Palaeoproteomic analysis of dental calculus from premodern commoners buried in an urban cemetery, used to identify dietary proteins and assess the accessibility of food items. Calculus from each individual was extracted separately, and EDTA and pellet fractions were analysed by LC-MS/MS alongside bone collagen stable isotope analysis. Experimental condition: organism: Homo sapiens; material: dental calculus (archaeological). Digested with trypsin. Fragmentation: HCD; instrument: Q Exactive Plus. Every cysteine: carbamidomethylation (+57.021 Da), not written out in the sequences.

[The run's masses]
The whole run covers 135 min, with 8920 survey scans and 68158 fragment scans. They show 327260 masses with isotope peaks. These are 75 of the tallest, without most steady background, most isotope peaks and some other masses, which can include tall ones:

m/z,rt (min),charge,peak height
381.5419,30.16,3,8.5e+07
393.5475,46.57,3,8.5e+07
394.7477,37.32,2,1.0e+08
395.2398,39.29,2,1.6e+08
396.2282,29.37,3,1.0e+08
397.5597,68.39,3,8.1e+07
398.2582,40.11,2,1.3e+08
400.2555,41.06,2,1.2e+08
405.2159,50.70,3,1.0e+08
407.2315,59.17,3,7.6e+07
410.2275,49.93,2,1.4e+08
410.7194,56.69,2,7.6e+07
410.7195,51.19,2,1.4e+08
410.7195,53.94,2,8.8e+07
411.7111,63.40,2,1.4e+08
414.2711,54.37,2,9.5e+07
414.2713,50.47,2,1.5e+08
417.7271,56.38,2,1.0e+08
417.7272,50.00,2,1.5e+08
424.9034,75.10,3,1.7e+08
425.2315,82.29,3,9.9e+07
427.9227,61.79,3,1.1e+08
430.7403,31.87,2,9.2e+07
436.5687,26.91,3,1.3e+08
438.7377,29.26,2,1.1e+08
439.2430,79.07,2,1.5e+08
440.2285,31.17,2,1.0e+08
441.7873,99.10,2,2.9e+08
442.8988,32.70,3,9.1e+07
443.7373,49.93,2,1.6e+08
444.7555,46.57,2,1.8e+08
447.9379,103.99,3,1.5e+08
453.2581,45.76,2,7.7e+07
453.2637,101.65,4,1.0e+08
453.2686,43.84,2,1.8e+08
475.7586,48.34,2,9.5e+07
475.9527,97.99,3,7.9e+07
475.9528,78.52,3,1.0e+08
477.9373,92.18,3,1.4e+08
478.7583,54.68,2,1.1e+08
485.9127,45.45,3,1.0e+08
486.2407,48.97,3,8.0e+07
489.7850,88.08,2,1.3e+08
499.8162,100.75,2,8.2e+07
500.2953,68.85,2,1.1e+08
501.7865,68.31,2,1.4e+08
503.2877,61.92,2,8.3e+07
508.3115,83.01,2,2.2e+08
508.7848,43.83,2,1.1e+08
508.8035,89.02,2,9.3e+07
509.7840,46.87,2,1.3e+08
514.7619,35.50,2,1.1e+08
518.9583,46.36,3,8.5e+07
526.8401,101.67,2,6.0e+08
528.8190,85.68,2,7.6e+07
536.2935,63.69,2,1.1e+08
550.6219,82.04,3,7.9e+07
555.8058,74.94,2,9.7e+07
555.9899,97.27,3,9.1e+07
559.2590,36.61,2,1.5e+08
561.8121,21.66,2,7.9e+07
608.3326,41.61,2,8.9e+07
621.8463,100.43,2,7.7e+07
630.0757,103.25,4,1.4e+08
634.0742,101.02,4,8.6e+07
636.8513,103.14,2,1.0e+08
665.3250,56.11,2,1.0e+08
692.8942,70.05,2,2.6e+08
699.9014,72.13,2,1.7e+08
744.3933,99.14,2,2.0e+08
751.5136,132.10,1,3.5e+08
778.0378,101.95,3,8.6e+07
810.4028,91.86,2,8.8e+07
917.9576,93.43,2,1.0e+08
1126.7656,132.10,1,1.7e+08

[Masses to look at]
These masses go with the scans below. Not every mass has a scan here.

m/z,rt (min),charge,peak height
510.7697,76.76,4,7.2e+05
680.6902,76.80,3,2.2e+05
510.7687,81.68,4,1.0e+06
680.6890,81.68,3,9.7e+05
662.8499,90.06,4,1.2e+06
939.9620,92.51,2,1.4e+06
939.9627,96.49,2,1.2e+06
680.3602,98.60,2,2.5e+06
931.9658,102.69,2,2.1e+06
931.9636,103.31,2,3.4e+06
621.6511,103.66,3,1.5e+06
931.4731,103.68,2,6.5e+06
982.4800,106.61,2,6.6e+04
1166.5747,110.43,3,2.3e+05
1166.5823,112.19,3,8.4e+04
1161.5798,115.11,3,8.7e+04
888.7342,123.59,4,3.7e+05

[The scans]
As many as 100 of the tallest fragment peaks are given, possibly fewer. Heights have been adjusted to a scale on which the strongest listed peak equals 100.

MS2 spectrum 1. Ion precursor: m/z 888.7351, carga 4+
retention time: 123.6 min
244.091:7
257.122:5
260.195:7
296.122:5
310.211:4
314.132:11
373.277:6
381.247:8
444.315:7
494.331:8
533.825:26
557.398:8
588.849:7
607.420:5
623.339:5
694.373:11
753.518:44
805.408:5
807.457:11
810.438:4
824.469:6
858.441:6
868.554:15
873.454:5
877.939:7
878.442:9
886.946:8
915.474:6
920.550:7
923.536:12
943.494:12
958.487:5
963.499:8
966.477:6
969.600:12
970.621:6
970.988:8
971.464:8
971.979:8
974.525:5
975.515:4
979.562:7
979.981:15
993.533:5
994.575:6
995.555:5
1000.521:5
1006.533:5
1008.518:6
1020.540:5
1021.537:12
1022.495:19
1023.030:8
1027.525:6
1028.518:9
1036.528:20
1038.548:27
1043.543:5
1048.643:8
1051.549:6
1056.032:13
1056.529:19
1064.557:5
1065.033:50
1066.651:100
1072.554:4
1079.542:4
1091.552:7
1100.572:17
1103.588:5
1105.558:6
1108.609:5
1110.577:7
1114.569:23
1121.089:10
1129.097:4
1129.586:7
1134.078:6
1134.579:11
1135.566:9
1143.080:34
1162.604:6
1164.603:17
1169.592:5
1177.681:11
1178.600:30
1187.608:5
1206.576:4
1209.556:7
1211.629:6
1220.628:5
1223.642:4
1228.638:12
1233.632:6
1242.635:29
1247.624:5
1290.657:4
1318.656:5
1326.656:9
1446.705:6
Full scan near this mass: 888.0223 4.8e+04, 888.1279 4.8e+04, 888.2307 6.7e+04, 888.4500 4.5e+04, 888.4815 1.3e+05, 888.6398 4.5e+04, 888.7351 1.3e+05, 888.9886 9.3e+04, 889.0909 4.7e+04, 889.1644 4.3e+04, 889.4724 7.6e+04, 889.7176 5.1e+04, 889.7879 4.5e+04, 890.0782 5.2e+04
Sequence: ENPSLIRIDSERAQYWLGVGAQPTDPVLALLK at M+2, 0.99
Fragment assignments:
b2 244.091
internal GAQ 257.122
y2 260.195
internal PTD-H2O 296.122
internal PVL 310.211
internal PTD 314.132
y3 373.277
internal PVLA 381.247
y4 444.315
internal PVLAL 494.331
y10²⁺ 533.825
y5 557.398
y11-H2O²⁺ 588.849
internal PTDPVL 623.339
y7 753.518
b14²⁺ 805.408
b7 810.438
y8 868.554
b15-H2O²⁺ 877.939
b15-NH3²⁺ 878.442
b15²⁺ 886.946
b8 923.536
y9 969.600
b16-H2O²⁺ 970.988
b16-NH3²⁺ 971.464
b16²⁺ 979.981
b9-H2O 1020.540
b9-NH3 1021.537
b17-H2O²⁺ 1027.525
b17²⁺ 1036.528
b9 1038.548
y10-H2O 1048.643
b18-H2O²⁺ 1056.032
b18-NH3²⁺ 1056.529
b18²⁺ 1065.033
y10 1066.651
b19-H2O²⁺ 1105.558
b19²⁺ 1114.569
b20-H2O²⁺ 1134.078
b20-NH3²⁺ 1134.579
b20²⁺ 1143.080
b21-H2O²⁺ 1169.592
y11-NH3 1177.681
b21²⁺ 1178.600
b22-H2O²⁺ 1233.632
b22²⁺ 1242.635

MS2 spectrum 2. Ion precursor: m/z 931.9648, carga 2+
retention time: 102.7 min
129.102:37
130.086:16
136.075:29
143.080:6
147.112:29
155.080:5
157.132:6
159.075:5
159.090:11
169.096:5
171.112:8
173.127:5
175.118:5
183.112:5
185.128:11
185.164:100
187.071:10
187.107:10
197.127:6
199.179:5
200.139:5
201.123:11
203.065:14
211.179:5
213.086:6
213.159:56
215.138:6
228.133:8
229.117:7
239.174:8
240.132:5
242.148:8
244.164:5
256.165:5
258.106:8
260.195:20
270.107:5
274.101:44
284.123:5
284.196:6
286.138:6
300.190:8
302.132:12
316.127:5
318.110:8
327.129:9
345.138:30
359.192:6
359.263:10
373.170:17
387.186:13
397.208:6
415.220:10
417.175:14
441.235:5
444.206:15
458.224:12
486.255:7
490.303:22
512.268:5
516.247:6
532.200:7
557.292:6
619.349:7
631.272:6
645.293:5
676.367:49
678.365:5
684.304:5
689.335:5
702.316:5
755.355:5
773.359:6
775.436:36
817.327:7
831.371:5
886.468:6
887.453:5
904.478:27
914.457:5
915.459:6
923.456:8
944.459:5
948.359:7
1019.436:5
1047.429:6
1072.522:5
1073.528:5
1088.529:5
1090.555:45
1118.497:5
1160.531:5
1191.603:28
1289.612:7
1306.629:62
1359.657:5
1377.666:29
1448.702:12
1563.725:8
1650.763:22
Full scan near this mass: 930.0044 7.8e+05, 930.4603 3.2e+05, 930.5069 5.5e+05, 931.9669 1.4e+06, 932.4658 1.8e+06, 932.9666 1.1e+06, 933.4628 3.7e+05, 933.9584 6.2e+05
Sequence: IVSN[Deamidated]AADTWEVGEMVIK, 0.99
Fragment assignments:
y1-H2O 129.102
y1-NH3 130.086
internal AA 143.080
y1 147.112
internal N[Deamidated]A-CO 159.075
imm. W 159.090
internal VS-H2O 169.096
a2 185.164
internal N[Deamidated]A 187.071
internal VS 187.107
internal EV-CO 201.123
internal SN[Deamidated] 203.065
b2 213.159
internal EV 229.117
internal N[Deamidated]AA 258.106
y2 260.195
internal SN[Deamidated]A 274.101
internal VSN[Deamidated]-H2O 284.123
internal EVG 286.138
b3 300.190
internal VSN[Deamidated] 302.132
internal WE 316.127
internal GEM 318.110
internal SN[Deamidated]AA 345.138
y3 359.263
internal VSN[Deamidated]A 373.170
b4-H2O 397.208
b4 415.220
internal TWE 417.175
b5 486.255
y4 490.303
internal TWEV 516.247
internal DTWE 532.200
b6 557.292
y5 619.349
y6 676.367
y12²⁺ 689.335
b8-H2O 755.355
b8 773.359
y7 775.436
y8-H2O 886.468
y8-NH3 887.453
y8 904.478
y9-NH3 1073.528
y9 1090.555
y10 1191.603
y11-NH3 1289.612
y11 1306.629
y12-H2O 1359.657
y12 1377.666
y13 1448.702
y14 1563.725
y15 1650.763

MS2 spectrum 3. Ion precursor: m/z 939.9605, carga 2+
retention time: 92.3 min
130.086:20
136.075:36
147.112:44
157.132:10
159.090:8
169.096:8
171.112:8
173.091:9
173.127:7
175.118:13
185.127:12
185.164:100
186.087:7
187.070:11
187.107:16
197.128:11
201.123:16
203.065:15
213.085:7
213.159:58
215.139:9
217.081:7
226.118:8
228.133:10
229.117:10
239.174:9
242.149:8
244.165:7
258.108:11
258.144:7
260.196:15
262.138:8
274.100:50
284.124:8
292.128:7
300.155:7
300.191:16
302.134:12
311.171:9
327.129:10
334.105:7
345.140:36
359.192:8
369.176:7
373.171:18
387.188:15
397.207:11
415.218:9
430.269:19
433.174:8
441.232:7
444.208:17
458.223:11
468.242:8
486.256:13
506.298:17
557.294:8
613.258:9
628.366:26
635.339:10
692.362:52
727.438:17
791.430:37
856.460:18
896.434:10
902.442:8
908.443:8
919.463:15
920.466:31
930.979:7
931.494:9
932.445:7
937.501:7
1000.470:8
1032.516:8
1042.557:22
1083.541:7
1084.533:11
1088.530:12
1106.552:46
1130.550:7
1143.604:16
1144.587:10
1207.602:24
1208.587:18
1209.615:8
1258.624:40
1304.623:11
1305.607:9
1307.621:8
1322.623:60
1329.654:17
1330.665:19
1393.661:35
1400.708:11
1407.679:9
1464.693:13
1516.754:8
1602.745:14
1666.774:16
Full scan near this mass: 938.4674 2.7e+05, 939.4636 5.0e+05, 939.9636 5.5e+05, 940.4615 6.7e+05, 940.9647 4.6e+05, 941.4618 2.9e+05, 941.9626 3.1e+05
Against scan 2, this peptide measures about 15.99 Da heavier. Recurring here: scan 2's b2, b3, b4, b5, b6, y1 and y2. Shifted by that mass: that scan's y4 to 506.298, y5 to 635.339, y6 to 692.362, y7 to 791.430, y8 to 920.466.
Sequence: IVSN[Deamidated]AADTWEVGEM[Oxidation]VIK, 0.99
Fragment assignments:
y1-NH3 130.086
y1 147.112
imm. W 159.090
internal VS-H2O 169.096
a2 185.164
internal N[Deamidated]A 187.070
internal VS 187.107
internal EV-CO 201.123
internal SN[Deamidated] 203.065
b2 213.159
internal DT 217.081
internal EV 229.117
internal N[Deamidated]AA 258.108
y2 260.196
internal SN[Deamidated]A 274.100
internal VSN[Deamidated]-H2O 284.124
b3 300.191
internal VSN[Deamidated] 302.134
internal GEM[Oxidation] 334.105
internal SN[Deamidated]AA 345.140
internal VSN[Deamidated]A 373.171
b4-H2O 397.207
b4 415.218
internal VGEM[Oxidation] 433.174
b5-H2O 468.242
b5 486.256
y4 506.298
b6 557.294
y6-CH4SO 628.366
y5 635.339
y6 692.362
y7 791.430
y8 920.466
y9-CH4SO 1042.557
y9-H2O 1088.530
y9 1106.552
y10-CH4SO 1143.604
y10 1207.602
y11-CH4SO 1258.624
y11-H2O 1304.623
y11-NH3 1305.607
y11 1322.623
y12-CH4SO 1329.654
y12-CH4SO isotope 1330.665
y12 1393.661
y13-CH4SO 1400.708
y13 1464.693

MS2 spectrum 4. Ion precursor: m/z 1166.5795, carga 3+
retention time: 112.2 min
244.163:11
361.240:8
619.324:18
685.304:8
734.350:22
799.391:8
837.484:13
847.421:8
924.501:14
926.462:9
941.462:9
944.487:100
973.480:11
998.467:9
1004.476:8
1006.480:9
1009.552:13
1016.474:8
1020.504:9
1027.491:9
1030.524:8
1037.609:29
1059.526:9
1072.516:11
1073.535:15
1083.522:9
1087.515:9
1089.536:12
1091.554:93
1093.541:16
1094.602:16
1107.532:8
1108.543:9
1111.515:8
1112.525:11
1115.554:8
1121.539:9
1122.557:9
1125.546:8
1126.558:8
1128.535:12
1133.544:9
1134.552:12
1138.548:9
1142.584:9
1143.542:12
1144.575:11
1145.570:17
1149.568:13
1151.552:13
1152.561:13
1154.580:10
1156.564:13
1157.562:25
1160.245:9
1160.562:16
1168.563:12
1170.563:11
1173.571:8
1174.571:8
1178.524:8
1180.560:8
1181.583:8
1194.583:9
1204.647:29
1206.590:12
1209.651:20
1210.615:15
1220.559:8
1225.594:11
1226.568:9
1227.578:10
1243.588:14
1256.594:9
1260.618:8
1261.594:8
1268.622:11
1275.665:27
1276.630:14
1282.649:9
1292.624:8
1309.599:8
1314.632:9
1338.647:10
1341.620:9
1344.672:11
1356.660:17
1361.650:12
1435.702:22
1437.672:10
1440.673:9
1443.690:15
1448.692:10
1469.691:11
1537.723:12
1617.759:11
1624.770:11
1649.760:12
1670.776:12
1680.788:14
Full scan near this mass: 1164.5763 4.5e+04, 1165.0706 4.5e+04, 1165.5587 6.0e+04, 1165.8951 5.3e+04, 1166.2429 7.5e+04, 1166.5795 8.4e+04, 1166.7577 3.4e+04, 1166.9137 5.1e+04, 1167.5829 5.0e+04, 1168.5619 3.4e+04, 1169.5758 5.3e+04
Sequence: SIPLANRATIGNM[Oxidation]SPEFGSTCAIFPIDEETIK at M+2, 0.45 or SIPLANRATIGN[Deamidated]M[Oxidation]SPEFGSTCAIFPIDEETIK at M+1, 0.40
Either deamidation, or the instrument picked a heavier isotope.
Fragment assignments (top candidate):
y3 361.240
y5 619.324
y6 734.350
y7 847.421
b9 924.501
y8-H2O 926.462
y8 944.487
y18²⁺ 1027.491
b10 1037.609
y9-H2O 1073.535
y9 1091.554
b11 1094.602
precursor-CH4SO³⁺ 1144.575
precursor-NH3³⁺ 1160.245
b23-NH3²⁺ 1194.583
y10 1204.647
y11 1275.665
b24²⁺ 1276.630
b13-NH3 1338.647
y12 1435.702
y15 1680.788

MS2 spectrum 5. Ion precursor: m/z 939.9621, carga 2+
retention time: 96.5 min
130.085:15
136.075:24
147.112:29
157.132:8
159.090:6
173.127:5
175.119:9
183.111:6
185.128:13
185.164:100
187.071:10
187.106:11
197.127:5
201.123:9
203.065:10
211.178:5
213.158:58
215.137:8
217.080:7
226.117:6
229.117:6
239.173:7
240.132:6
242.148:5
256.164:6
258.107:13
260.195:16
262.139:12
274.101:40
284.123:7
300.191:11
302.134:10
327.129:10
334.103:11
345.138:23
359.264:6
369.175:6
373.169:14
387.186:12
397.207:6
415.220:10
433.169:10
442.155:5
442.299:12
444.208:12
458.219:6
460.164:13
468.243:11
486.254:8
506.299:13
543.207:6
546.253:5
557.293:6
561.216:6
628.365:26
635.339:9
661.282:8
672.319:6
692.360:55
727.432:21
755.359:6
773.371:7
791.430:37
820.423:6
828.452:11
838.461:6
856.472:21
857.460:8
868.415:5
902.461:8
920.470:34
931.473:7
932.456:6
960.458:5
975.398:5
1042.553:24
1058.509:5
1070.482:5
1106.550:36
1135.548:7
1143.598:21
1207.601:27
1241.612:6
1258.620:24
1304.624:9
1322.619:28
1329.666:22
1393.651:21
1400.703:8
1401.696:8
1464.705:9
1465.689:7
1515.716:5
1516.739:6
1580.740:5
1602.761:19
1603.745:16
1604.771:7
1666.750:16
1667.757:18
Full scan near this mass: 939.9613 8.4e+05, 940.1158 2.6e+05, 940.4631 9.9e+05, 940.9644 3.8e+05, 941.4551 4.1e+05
Same precursor as scan 3, but 4 min later. Shared peaks include that scan's y6, y7, y8, y9, y10, y11, y12 and y13.
Sequence: IVSN[Deamidated]AADTWEVGEM[Oxidation]VIK, 0.99
Fragment assignments:
y1-NH3 130.085
y1 147.112
imm. W 159.090
a2 185.164
internal N[Deamidated]A 187.071
internal VS 187.106
internal EV-CO 201.123
internal SN[Deamidated] 203.065
b2 213.158
internal DT 217.080
internal EV 229.117
internal N[Deamidated]AA 258.107
y2 260.195
internal SN[Deamidated]A 274.101
internal VSN[Deamidated]-H2O 284.123
b3 300.191
internal VSN[Deamidated] 302.134
internal GEM[Oxidation] 334.103
internal SN[Deamidated]AA 345.138
y3 359.264
internal VSN[Deamidated]A 373.169
b4-H2O 397.207
b4 415.220
y4-CH4SO 442.299
b5-H2O 468.243
b5 486.254
y4 506.299
b6 557.293
y6-CH4SO 628.365
y5 635.339
b7 672.319
y6 692.360
y7-CH4SO 727.432
b8-H2O 755.359
b8 773.371
y7 791.430
y8-CH4SO 856.472
y8-H2O 902.461
y8 920.470
y9-CH4SO 1042.553
b10-H2O 1070.482
y9 1106.550
y10-CH4SO 1143.598
y10 1207.601
y11-CH4SO 1258.620
y11-H2O 1304.624
y11 1322.619
y12-CH4SO 1329.666
y12 1393.651
y13-CH4SO 1400.703
y13-CH4SO isotope 1401.696
y13 1464.705
y14-CH4SO 1515.716
y15-CH4SO 1602.761
y15 1666.750
y15 isotope 1667.757

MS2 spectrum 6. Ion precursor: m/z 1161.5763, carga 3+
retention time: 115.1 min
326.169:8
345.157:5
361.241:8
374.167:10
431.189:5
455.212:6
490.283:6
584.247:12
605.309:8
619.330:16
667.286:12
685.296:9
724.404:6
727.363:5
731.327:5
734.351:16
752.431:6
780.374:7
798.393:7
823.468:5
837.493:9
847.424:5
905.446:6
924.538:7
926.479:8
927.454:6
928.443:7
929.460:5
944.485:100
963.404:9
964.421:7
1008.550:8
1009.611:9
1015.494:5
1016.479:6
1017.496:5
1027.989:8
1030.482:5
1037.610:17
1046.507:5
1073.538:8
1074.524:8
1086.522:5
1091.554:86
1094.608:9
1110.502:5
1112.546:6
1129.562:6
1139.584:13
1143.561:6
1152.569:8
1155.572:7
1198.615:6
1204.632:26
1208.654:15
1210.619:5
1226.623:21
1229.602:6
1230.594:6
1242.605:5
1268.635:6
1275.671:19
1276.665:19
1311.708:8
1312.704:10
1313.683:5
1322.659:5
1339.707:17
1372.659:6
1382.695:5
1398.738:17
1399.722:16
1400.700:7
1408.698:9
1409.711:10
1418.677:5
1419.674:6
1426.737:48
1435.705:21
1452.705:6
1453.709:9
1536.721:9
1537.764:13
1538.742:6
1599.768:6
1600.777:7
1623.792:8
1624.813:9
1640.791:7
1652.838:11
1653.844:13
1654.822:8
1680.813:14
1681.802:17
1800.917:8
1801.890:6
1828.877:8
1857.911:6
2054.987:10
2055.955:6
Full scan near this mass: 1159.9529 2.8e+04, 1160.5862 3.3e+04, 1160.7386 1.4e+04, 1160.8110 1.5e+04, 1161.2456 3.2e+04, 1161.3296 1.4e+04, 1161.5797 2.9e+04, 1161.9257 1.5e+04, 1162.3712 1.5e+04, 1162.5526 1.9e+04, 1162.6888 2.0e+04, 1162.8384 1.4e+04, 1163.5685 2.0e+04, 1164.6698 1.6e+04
Sequence: SIPLANRATIGNMSPEFGSTCAIFPIDEETIK at M+3, 0.99
Fragment assignments:
internal PID 326.169
internal CAI 345.157
y3 361.241
internal PEF 374.167
internal PEFG 431.189
internal PIDE 455.212
y4 490.283
y5 619.330
internal PIDEET 685.296
y6 734.351
b7 752.431
b8 823.468
y7 847.424
y16-H2O²⁺ 905.446
b9 924.538
y8-H2O 926.479
y8-NH3 927.454
y8 944.485
a10 1009.611
b10 1037.610
y9-H2O 1073.538
y9-NH3 1074.524
y9 1091.554
b11 1094.608
y10 1204.632
b12 1208.654
b24²⁺ 1268.635
y11 1275.671
y11 isotope 1276.665
a13 1311.708
a13 isotope 1312.704
b13-NH3 1322.659
b13 1339.707
a14 1398.738
b14-H2O 1408.698
b14-NH3 1409.711
y12-NH3 1418.677
y12-NH3 isotope 1419.674
b14 1426.737
y12 1435.705
y13 1536.721
y14 1623.792
b16 1652.838
b16 isotope 1653.844
y15 1680.813

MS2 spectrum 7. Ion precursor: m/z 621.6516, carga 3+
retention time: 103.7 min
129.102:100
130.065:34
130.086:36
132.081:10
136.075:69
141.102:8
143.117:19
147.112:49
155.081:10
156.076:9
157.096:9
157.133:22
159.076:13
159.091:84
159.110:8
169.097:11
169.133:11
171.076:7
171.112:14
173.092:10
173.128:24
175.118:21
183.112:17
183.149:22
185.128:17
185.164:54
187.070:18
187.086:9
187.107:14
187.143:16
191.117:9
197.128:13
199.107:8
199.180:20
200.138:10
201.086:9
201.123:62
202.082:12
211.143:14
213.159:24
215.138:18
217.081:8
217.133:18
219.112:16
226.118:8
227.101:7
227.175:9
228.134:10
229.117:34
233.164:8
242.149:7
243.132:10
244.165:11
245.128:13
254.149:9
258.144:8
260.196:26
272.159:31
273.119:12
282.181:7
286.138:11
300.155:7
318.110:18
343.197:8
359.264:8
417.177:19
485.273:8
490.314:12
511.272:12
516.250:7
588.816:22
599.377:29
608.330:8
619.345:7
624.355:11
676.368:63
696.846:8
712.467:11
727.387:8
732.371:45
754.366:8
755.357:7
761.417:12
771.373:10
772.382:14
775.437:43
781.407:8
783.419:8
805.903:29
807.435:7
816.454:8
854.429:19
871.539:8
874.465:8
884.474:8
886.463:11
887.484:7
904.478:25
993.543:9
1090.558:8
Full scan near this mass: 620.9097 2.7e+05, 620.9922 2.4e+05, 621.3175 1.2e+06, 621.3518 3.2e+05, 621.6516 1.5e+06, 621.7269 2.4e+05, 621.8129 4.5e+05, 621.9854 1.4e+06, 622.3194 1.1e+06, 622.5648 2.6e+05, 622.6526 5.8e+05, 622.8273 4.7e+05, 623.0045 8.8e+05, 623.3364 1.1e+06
Sequence: IVSNAADTWEVGEMVIK at M+1, 0.99
Fragment assignments:
y1-H2O 129.102
y1-NH3 130.086
y1 147.112
imm. W 159.091
a2 185.164
b2 213.159
y2 260.196
internal SNA 273.119
b3-H2O 282.181
internal EVG 286.138
internal GEM 318.110
y3 359.264
internal TWE 417.177
b5 485.273
y5 619.345
y6 676.368
b8-H2O 754.366
b8-NH3 755.357
b8 772.382
y7 775.437
y8-H2O 886.463
y8 904.478
y9 1090.558

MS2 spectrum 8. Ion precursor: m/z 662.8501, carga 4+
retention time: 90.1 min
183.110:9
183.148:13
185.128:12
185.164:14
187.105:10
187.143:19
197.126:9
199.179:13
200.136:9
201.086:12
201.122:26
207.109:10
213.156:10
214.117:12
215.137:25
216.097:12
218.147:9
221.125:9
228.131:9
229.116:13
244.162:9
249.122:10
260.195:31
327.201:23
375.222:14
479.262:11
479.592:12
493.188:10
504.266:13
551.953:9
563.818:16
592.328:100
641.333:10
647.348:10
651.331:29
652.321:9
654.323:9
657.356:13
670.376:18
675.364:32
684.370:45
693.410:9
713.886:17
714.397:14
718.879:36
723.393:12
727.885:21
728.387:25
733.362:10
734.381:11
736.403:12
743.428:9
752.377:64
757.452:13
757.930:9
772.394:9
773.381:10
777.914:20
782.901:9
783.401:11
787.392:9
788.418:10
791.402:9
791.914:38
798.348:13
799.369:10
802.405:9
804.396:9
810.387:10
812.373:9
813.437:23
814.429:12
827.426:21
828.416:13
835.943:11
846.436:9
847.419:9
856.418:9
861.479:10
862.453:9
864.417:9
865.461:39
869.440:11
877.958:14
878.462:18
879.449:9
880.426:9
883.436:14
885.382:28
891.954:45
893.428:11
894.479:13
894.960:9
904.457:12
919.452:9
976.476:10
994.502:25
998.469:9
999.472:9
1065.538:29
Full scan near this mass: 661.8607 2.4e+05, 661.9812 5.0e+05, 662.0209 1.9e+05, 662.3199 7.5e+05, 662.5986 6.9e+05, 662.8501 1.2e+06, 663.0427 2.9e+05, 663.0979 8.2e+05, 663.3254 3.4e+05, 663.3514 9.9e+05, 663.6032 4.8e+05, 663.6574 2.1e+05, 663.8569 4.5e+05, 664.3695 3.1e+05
Sequence: SLLRRAAAEASGPSSQAEITFEDLK at M+1, 0.99
Fragment assignments:
b2-H2O 183.110
internal IT-CO 187.143
internal IT-H2O 197.126
internal AE 201.086
b2 201.122
internal AAA 214.117
internal IT 215.137
internal SQ 216.097
internal TF-CO 221.125
internal DL 229.116
internal TF 249.122
y2 260.195
y3 375.222
internal TFED 493.188
y4 504.266
b17³⁺ 551.953
b11²⁺ 563.818
b12²⁺ 592.328
y5 651.331
b14-H2O²⁺ 675.364
b14²⁺ 684.370
b15-H2O²⁺ 718.879
b15²⁺ 727.885
b15²⁺ isotope 728.387
y6 752.377
b16-H2O²⁺ 782.901
b16-NH3²⁺ 783.401
b16²⁺ 791.914
b17²⁺ 827.426
y7 865.461
b18-NH3²⁺ 883.436
b18²⁺ 891.954
y8 994.502
y9 1065.538

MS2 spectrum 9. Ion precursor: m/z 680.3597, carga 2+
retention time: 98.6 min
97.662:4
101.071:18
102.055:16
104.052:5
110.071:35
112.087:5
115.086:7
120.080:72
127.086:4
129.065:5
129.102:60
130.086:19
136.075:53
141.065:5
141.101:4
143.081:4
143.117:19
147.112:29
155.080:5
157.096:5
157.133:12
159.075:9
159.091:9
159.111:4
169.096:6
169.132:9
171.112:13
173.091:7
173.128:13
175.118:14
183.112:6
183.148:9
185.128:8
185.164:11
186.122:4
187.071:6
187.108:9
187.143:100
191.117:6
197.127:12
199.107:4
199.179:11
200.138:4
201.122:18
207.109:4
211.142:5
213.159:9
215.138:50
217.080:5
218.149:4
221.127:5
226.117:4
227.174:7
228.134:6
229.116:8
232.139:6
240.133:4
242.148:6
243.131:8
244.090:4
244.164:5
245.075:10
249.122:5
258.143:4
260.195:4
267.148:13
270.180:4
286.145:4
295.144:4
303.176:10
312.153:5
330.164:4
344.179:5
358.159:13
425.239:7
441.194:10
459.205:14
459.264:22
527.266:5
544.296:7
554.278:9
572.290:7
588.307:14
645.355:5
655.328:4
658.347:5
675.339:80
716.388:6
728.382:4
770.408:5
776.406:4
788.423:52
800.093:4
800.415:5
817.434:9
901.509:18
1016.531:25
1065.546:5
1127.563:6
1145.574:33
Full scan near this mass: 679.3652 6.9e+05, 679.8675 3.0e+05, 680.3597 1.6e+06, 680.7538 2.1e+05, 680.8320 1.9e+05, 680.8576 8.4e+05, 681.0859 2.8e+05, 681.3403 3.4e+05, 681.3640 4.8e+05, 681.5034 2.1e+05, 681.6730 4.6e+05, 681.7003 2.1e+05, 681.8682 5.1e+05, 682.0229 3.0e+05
Sequence: TLQ[Deamidated]DLISEGVAGR, 0.99
Fragment assignments:
imm. E 102.055
imm. R-NH3 112.087
y1 175.118
a2 187.143
b2-H2O 197.127
b2 215.138
internal GVA 228.134
y2 232.139
y6-NH3²⁺ 286.145
y3 303.176
internal ISE-H2O 312.153
internal ISE 330.164
b3 344.179
internal LQ[Deamidated]D 358.159
b4-H2O 441.194
b4 459.205
y5 459.264
a5 544.296
b5-H2O 554.278
b5 572.290
y6 588.307
y7 675.339
y8-H2O 770.408
y8 788.423
y9 901.509
y10 1016.531
y11-H2O 1127.563
y11 1145.574

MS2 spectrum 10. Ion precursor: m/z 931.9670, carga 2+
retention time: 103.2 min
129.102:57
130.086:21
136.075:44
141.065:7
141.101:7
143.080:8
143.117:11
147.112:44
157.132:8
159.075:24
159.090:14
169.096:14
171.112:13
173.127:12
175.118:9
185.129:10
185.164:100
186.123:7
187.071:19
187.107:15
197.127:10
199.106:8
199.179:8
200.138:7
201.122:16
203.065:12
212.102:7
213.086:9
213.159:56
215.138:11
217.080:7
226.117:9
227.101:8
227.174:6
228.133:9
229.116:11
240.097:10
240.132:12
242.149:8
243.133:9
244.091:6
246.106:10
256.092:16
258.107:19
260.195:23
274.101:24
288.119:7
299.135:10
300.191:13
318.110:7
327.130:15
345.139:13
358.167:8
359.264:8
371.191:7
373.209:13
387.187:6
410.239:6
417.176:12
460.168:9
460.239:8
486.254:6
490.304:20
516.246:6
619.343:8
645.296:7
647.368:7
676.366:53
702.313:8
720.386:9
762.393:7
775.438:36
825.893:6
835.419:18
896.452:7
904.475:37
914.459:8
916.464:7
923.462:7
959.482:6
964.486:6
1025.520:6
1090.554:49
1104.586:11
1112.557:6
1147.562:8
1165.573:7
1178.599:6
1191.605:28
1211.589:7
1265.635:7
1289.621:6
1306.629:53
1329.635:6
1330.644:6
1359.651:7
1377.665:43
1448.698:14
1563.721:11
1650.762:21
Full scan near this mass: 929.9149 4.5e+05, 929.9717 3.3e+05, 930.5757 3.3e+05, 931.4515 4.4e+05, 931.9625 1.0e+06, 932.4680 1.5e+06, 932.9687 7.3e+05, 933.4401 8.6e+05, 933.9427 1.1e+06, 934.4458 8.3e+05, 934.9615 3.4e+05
Same precursor as scan 2. The peaks in common include scan 2's y8, y9, y10, y11, y12, y13, y14 and y15.
Sequence: IVSN[Deamidated]AADTWEVGEMVIK, 0.99
Fragment assignments:
y1-H2O 129.102
y1-NH3 130.086
internal AA 143.080
y1 147.112
internal N[Deamidated]A-CO 159.075
imm. W 159.090
internal VS-H2O 169.096
a2 185.164
internal N[Deamidated]A 187.071
internal VS 187.107
internal EV-CO 201.122
internal SN[Deamidated] 203.065
b2 213.159
internal DT 217.080
internal EV 229.116
internal SN[Deamidated]A-H2O 256.092
internal N[Deamidated]AA 258.107
y2 260.195
internal SN[Deamidated]A 274.101
internal ADT 288.119
b3 300.191
internal GEM 318.110
internal SN[Deamidated]AA 345.139
y3 359.264
internal TWE 417.176
b5 486.254
y4 490.304
internal TWEV 516.246
y5 619.343
y6 676.366
y7 775.438
y8 904.475
y9 1090.554
y10 1191.605
y11 1306.629
y12-H2O 1359.651
y12 1377.665
y13 1448.698
y14 1563.721
y15 1650.762

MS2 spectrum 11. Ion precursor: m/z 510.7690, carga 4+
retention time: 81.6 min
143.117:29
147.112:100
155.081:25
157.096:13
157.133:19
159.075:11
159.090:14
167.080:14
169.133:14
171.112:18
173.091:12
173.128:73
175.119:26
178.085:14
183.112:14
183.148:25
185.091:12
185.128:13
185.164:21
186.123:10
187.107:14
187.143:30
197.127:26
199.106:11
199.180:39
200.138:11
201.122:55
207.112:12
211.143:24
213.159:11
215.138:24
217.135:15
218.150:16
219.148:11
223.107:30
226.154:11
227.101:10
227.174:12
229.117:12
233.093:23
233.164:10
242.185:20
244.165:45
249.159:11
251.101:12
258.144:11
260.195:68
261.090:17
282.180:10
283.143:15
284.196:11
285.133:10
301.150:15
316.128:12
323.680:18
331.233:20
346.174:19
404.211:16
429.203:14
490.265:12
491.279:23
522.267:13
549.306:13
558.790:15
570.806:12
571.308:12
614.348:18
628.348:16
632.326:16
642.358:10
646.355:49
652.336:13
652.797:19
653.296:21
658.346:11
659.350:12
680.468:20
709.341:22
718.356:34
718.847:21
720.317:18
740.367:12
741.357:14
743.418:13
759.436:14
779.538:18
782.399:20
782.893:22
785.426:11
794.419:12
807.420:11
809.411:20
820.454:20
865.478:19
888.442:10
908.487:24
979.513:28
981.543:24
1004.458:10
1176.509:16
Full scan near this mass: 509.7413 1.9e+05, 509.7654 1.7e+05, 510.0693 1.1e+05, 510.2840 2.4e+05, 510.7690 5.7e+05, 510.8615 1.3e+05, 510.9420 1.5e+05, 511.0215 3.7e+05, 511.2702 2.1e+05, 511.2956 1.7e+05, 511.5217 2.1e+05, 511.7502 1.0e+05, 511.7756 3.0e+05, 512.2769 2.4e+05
Sequence: YSLIKGN[Deamidated]FHAVYRDDLK, 0.95
Fragment assignments:
y1 147.112
a2 223.107
b2-H2O 233.093
y2-H2O 242.185
b2 251.101
y2 260.195
internal KGN[Deamidated] 301.150
y5²⁺ 323.680
b3-H2O 346.174
y8²⁺ 490.265
b9-H2O²⁺ 522.267
y9²⁺ 558.790
y5-H2O 628.348
y10²⁺ 632.326
y5 646.355
y12-H2O²⁺ 709.341
y12²⁺ 718.356
y13²⁺ 782.399
y6 809.411
y7 908.487
y8 979.513

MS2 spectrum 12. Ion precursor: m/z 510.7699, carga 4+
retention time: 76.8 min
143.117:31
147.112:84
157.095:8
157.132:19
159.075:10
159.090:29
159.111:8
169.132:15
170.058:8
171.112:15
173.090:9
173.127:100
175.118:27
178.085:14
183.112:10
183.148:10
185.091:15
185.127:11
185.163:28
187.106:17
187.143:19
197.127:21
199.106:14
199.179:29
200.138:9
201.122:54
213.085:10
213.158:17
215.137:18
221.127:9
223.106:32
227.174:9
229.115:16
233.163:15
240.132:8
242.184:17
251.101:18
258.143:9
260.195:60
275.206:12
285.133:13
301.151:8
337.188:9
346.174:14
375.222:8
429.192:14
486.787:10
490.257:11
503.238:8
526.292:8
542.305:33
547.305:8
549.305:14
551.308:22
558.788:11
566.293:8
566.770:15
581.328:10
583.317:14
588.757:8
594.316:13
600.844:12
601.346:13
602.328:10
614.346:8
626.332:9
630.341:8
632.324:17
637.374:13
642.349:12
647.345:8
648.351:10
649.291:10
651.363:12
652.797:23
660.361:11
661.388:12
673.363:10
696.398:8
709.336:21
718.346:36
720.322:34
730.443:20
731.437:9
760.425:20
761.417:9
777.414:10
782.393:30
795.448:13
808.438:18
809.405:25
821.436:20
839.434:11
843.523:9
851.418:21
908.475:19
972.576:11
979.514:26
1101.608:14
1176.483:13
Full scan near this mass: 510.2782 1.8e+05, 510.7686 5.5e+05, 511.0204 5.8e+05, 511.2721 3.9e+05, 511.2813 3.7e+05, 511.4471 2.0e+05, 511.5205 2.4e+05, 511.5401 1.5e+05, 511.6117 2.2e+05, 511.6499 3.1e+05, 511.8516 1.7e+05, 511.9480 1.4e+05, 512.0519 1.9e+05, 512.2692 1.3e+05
Same precursor as scan 11, but 5 min earlier. The peaks in common include that scan's y6, y7, y8, y8²⁺, y9²⁺, y10²⁺, y12²⁺ and y13²⁺.
Sequence: YSLIKGN[Deamidated]FHAVYRDDLK, 0.98
Fragment assignments:
y1 147.112
a2 223.106
y2-H2O 242.184
b2 251.101
y2 260.195
internal KGN[Deamidated] 301.151
b3-H2O 346.174
y3 375.222
y8²⁺ 490.257
y9²⁺ 558.788
y16³⁺ 626.332
y10²⁺ 632.324
y12-H2O²⁺ 709.336
y12²⁺ 718.346
b7 777.414
y13²⁺ 782.393
y6 809.405
y7 908.475
y8 979.514

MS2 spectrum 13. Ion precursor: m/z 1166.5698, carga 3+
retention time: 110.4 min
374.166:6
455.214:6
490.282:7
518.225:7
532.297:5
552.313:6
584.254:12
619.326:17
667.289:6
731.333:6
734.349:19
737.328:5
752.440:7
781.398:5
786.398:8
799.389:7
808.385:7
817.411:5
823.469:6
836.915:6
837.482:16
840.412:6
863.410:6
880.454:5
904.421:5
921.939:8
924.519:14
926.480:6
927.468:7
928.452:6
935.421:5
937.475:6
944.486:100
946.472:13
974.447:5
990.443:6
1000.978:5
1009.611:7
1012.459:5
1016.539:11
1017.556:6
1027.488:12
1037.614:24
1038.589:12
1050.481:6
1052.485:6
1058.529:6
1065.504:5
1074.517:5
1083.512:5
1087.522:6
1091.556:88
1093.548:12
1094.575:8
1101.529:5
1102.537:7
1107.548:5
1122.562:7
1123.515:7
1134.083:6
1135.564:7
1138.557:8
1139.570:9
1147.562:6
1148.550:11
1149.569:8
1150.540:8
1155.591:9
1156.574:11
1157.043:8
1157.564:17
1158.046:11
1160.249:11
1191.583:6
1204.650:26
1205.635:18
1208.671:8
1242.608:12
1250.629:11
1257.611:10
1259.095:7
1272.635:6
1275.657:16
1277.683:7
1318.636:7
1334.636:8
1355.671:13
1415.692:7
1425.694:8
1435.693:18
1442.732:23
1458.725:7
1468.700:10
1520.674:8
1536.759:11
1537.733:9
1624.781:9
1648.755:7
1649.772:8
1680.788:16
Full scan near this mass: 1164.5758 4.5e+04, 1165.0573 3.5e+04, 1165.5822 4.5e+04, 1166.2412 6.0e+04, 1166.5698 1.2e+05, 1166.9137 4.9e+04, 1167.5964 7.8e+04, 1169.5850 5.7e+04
Sequence: SIPLANRATIGNM[Oxidation]SPEFGSTCAIFPIDEETIK at M+2, 0.80 or SIPLANRATIGN[Deamidated]M[Oxidation]SPEFGSTCAIFPIDEETIK at M+1, 0.10
Either deamidation, or the instrument picked a heavier isotope.
Fragment assignments (top candidate):
internal PEF 374.166
internal PIDE 455.214
y4 490.282
internal PEFGS 518.225
internal PIDEE 584.254
y5 619.326
y6 734.349
b7 752.440
b8 823.469
b9 924.519
y8-H2O 926.480
y8-NH3 927.468
b18-NH3²⁺ 928.452
y8 944.486
a10 1009.611
y18²⁺ 1027.488
b10 1037.614
y9-NH3 1074.517
y9 1091.556
precursor-NH3³⁺ 1160.249
y10 1204.650
b12 1208.671
y11 1275.657
b14-NH3 1425.694
y12 1435.693
b14 1442.732
y13 1536.759
y15 1680.788

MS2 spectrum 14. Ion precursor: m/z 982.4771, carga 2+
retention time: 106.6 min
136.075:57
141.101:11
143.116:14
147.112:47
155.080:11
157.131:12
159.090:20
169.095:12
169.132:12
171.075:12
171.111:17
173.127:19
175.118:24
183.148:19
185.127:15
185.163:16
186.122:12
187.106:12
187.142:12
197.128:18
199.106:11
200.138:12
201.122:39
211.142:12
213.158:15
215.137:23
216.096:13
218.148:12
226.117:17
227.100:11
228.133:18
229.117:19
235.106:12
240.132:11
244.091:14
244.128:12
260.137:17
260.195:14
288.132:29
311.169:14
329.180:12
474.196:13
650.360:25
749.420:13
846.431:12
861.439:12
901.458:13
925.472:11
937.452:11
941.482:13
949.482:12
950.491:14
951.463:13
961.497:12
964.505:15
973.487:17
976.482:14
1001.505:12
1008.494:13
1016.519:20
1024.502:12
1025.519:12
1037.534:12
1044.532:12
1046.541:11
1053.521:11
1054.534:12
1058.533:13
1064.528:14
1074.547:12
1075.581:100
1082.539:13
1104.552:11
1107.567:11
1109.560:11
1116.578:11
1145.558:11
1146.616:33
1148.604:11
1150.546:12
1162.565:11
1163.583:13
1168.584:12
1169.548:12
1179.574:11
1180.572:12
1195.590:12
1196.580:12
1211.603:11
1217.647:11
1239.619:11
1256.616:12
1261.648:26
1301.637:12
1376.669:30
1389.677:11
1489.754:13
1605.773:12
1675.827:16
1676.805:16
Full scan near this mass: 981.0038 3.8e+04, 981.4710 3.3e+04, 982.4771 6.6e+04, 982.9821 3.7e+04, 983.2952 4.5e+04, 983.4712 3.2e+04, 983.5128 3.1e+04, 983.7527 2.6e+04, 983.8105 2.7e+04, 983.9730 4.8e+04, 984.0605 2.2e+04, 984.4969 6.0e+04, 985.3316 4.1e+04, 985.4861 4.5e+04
Sequence: TWADLDDAPQTVAGAYLR at M+1, 0.90
Fragment assignments:
imm. Y 136.075
imm. W 159.090
y1 175.118
internal VAG 228.133
a2 260.137
b2 288.132
internal QTV-H2O 311.169
internal QTV 329.180
b4 474.196
y6 650.360
y7 749.420
y9-NH3 961.497
y10 1075.581
y11 1146.616
y12 1261.648
y13 1376.669
y14 1489.754
y16 1675.827

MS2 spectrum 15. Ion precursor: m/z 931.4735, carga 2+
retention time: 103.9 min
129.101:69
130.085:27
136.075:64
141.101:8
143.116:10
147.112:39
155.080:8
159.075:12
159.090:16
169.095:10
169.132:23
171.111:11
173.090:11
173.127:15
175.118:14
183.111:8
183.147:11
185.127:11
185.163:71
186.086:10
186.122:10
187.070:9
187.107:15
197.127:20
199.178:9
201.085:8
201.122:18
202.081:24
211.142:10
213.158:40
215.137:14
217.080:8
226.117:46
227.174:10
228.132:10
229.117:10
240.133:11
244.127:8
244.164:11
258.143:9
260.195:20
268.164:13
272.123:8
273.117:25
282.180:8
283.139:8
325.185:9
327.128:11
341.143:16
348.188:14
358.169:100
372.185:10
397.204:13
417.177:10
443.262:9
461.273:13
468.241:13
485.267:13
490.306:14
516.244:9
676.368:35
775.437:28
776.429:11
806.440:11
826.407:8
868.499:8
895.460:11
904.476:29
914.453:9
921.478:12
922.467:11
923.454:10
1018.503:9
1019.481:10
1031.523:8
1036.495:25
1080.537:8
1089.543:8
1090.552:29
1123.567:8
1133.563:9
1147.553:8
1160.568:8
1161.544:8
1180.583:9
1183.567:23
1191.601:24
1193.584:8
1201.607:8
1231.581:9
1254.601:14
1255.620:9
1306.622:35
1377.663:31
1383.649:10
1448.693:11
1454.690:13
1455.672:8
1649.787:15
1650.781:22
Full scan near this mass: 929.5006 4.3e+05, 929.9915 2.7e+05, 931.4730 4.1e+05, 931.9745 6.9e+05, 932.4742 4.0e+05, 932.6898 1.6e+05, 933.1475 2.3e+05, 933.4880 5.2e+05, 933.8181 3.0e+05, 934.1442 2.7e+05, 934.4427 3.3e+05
Against scan 2, this peptide measures about 0.98 Da lighter. Recurring here: that scan's y6, y7, y8, y9, y10, y11, y12 and y13. Moved by the same mass: scan 2's b5 to 485.267, y15 to 1649.787.
Sequence: IVSNAADTWEVGEMVIK, 0.99
Fragment assignments:
y1-H2O 129.101
y1-NH3 130.085
y1 147.112
imm. W 159.090
a2 185.163
b2 213.158
y2 260.195
internal SNA 273.117
b3-H2O 282.180
internal VSNA 372.185
b4-NH3 397.204
internal TWE 417.177
b5-NH3 468.241
b5 485.267
y4 490.306
internal TWEV 516.244
y6 676.368
y7 775.437
y8 904.476
precursor-H2O²⁺ 922.467
y9 1090.552
y10 1191.601
y11 1306.622
y12 1377.663
y13 1448.693
y15 1649.787
y15 isotope 1650.781

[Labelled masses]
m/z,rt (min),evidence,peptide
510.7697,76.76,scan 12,YSLIKGN[Deamidated]FHAVYRDDLK
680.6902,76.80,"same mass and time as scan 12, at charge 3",YSLIKGN[Deamidated]FHAVYRDDLK
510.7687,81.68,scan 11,YSLIKGN[Deamidated]FHAVYRDDLK
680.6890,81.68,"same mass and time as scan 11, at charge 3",YSLIKGN[Deamidated]FHAVYRDDLK
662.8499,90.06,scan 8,SLLRRAAAEASGPSSQAEITFEDLK at M+1
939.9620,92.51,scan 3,IVSN[Deamidated]AADTWEVGEM[Oxidation]VIK
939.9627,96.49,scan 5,IVSN[Deamidated]AADTWEVGEM[Oxidation]VIK
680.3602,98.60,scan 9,TLQ[Deamidated]DLISEGVAGR
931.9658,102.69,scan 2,IVSN[Deamidated]AADTWEVGEMVIK
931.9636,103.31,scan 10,IVSN[Deamidated]AADTWEVGEMVIK
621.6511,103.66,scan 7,IVSNAADTWEVGEMVIK at M+1
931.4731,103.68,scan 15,IVSNAADTWEVGEMVIK
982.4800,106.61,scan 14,TWADLDDAPQTVAGAYLR at M+1
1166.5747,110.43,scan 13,SIPLANRATIGNM[Oxidation]SPEFGSTCAIFPIDEETIK at M+2 (uncertain)
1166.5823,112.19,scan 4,SIPLANRATIGNM[Oxidation]SPEFGSTCAIFPIDEETIK at M+2 (uncertain)
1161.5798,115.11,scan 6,SIPLANRATIGNMSPEFGSTCAIFPIDEETIK at M+3
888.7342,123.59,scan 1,ENPSLIRIDSERAQYWLGVGAQPTDPVLALLK at M+2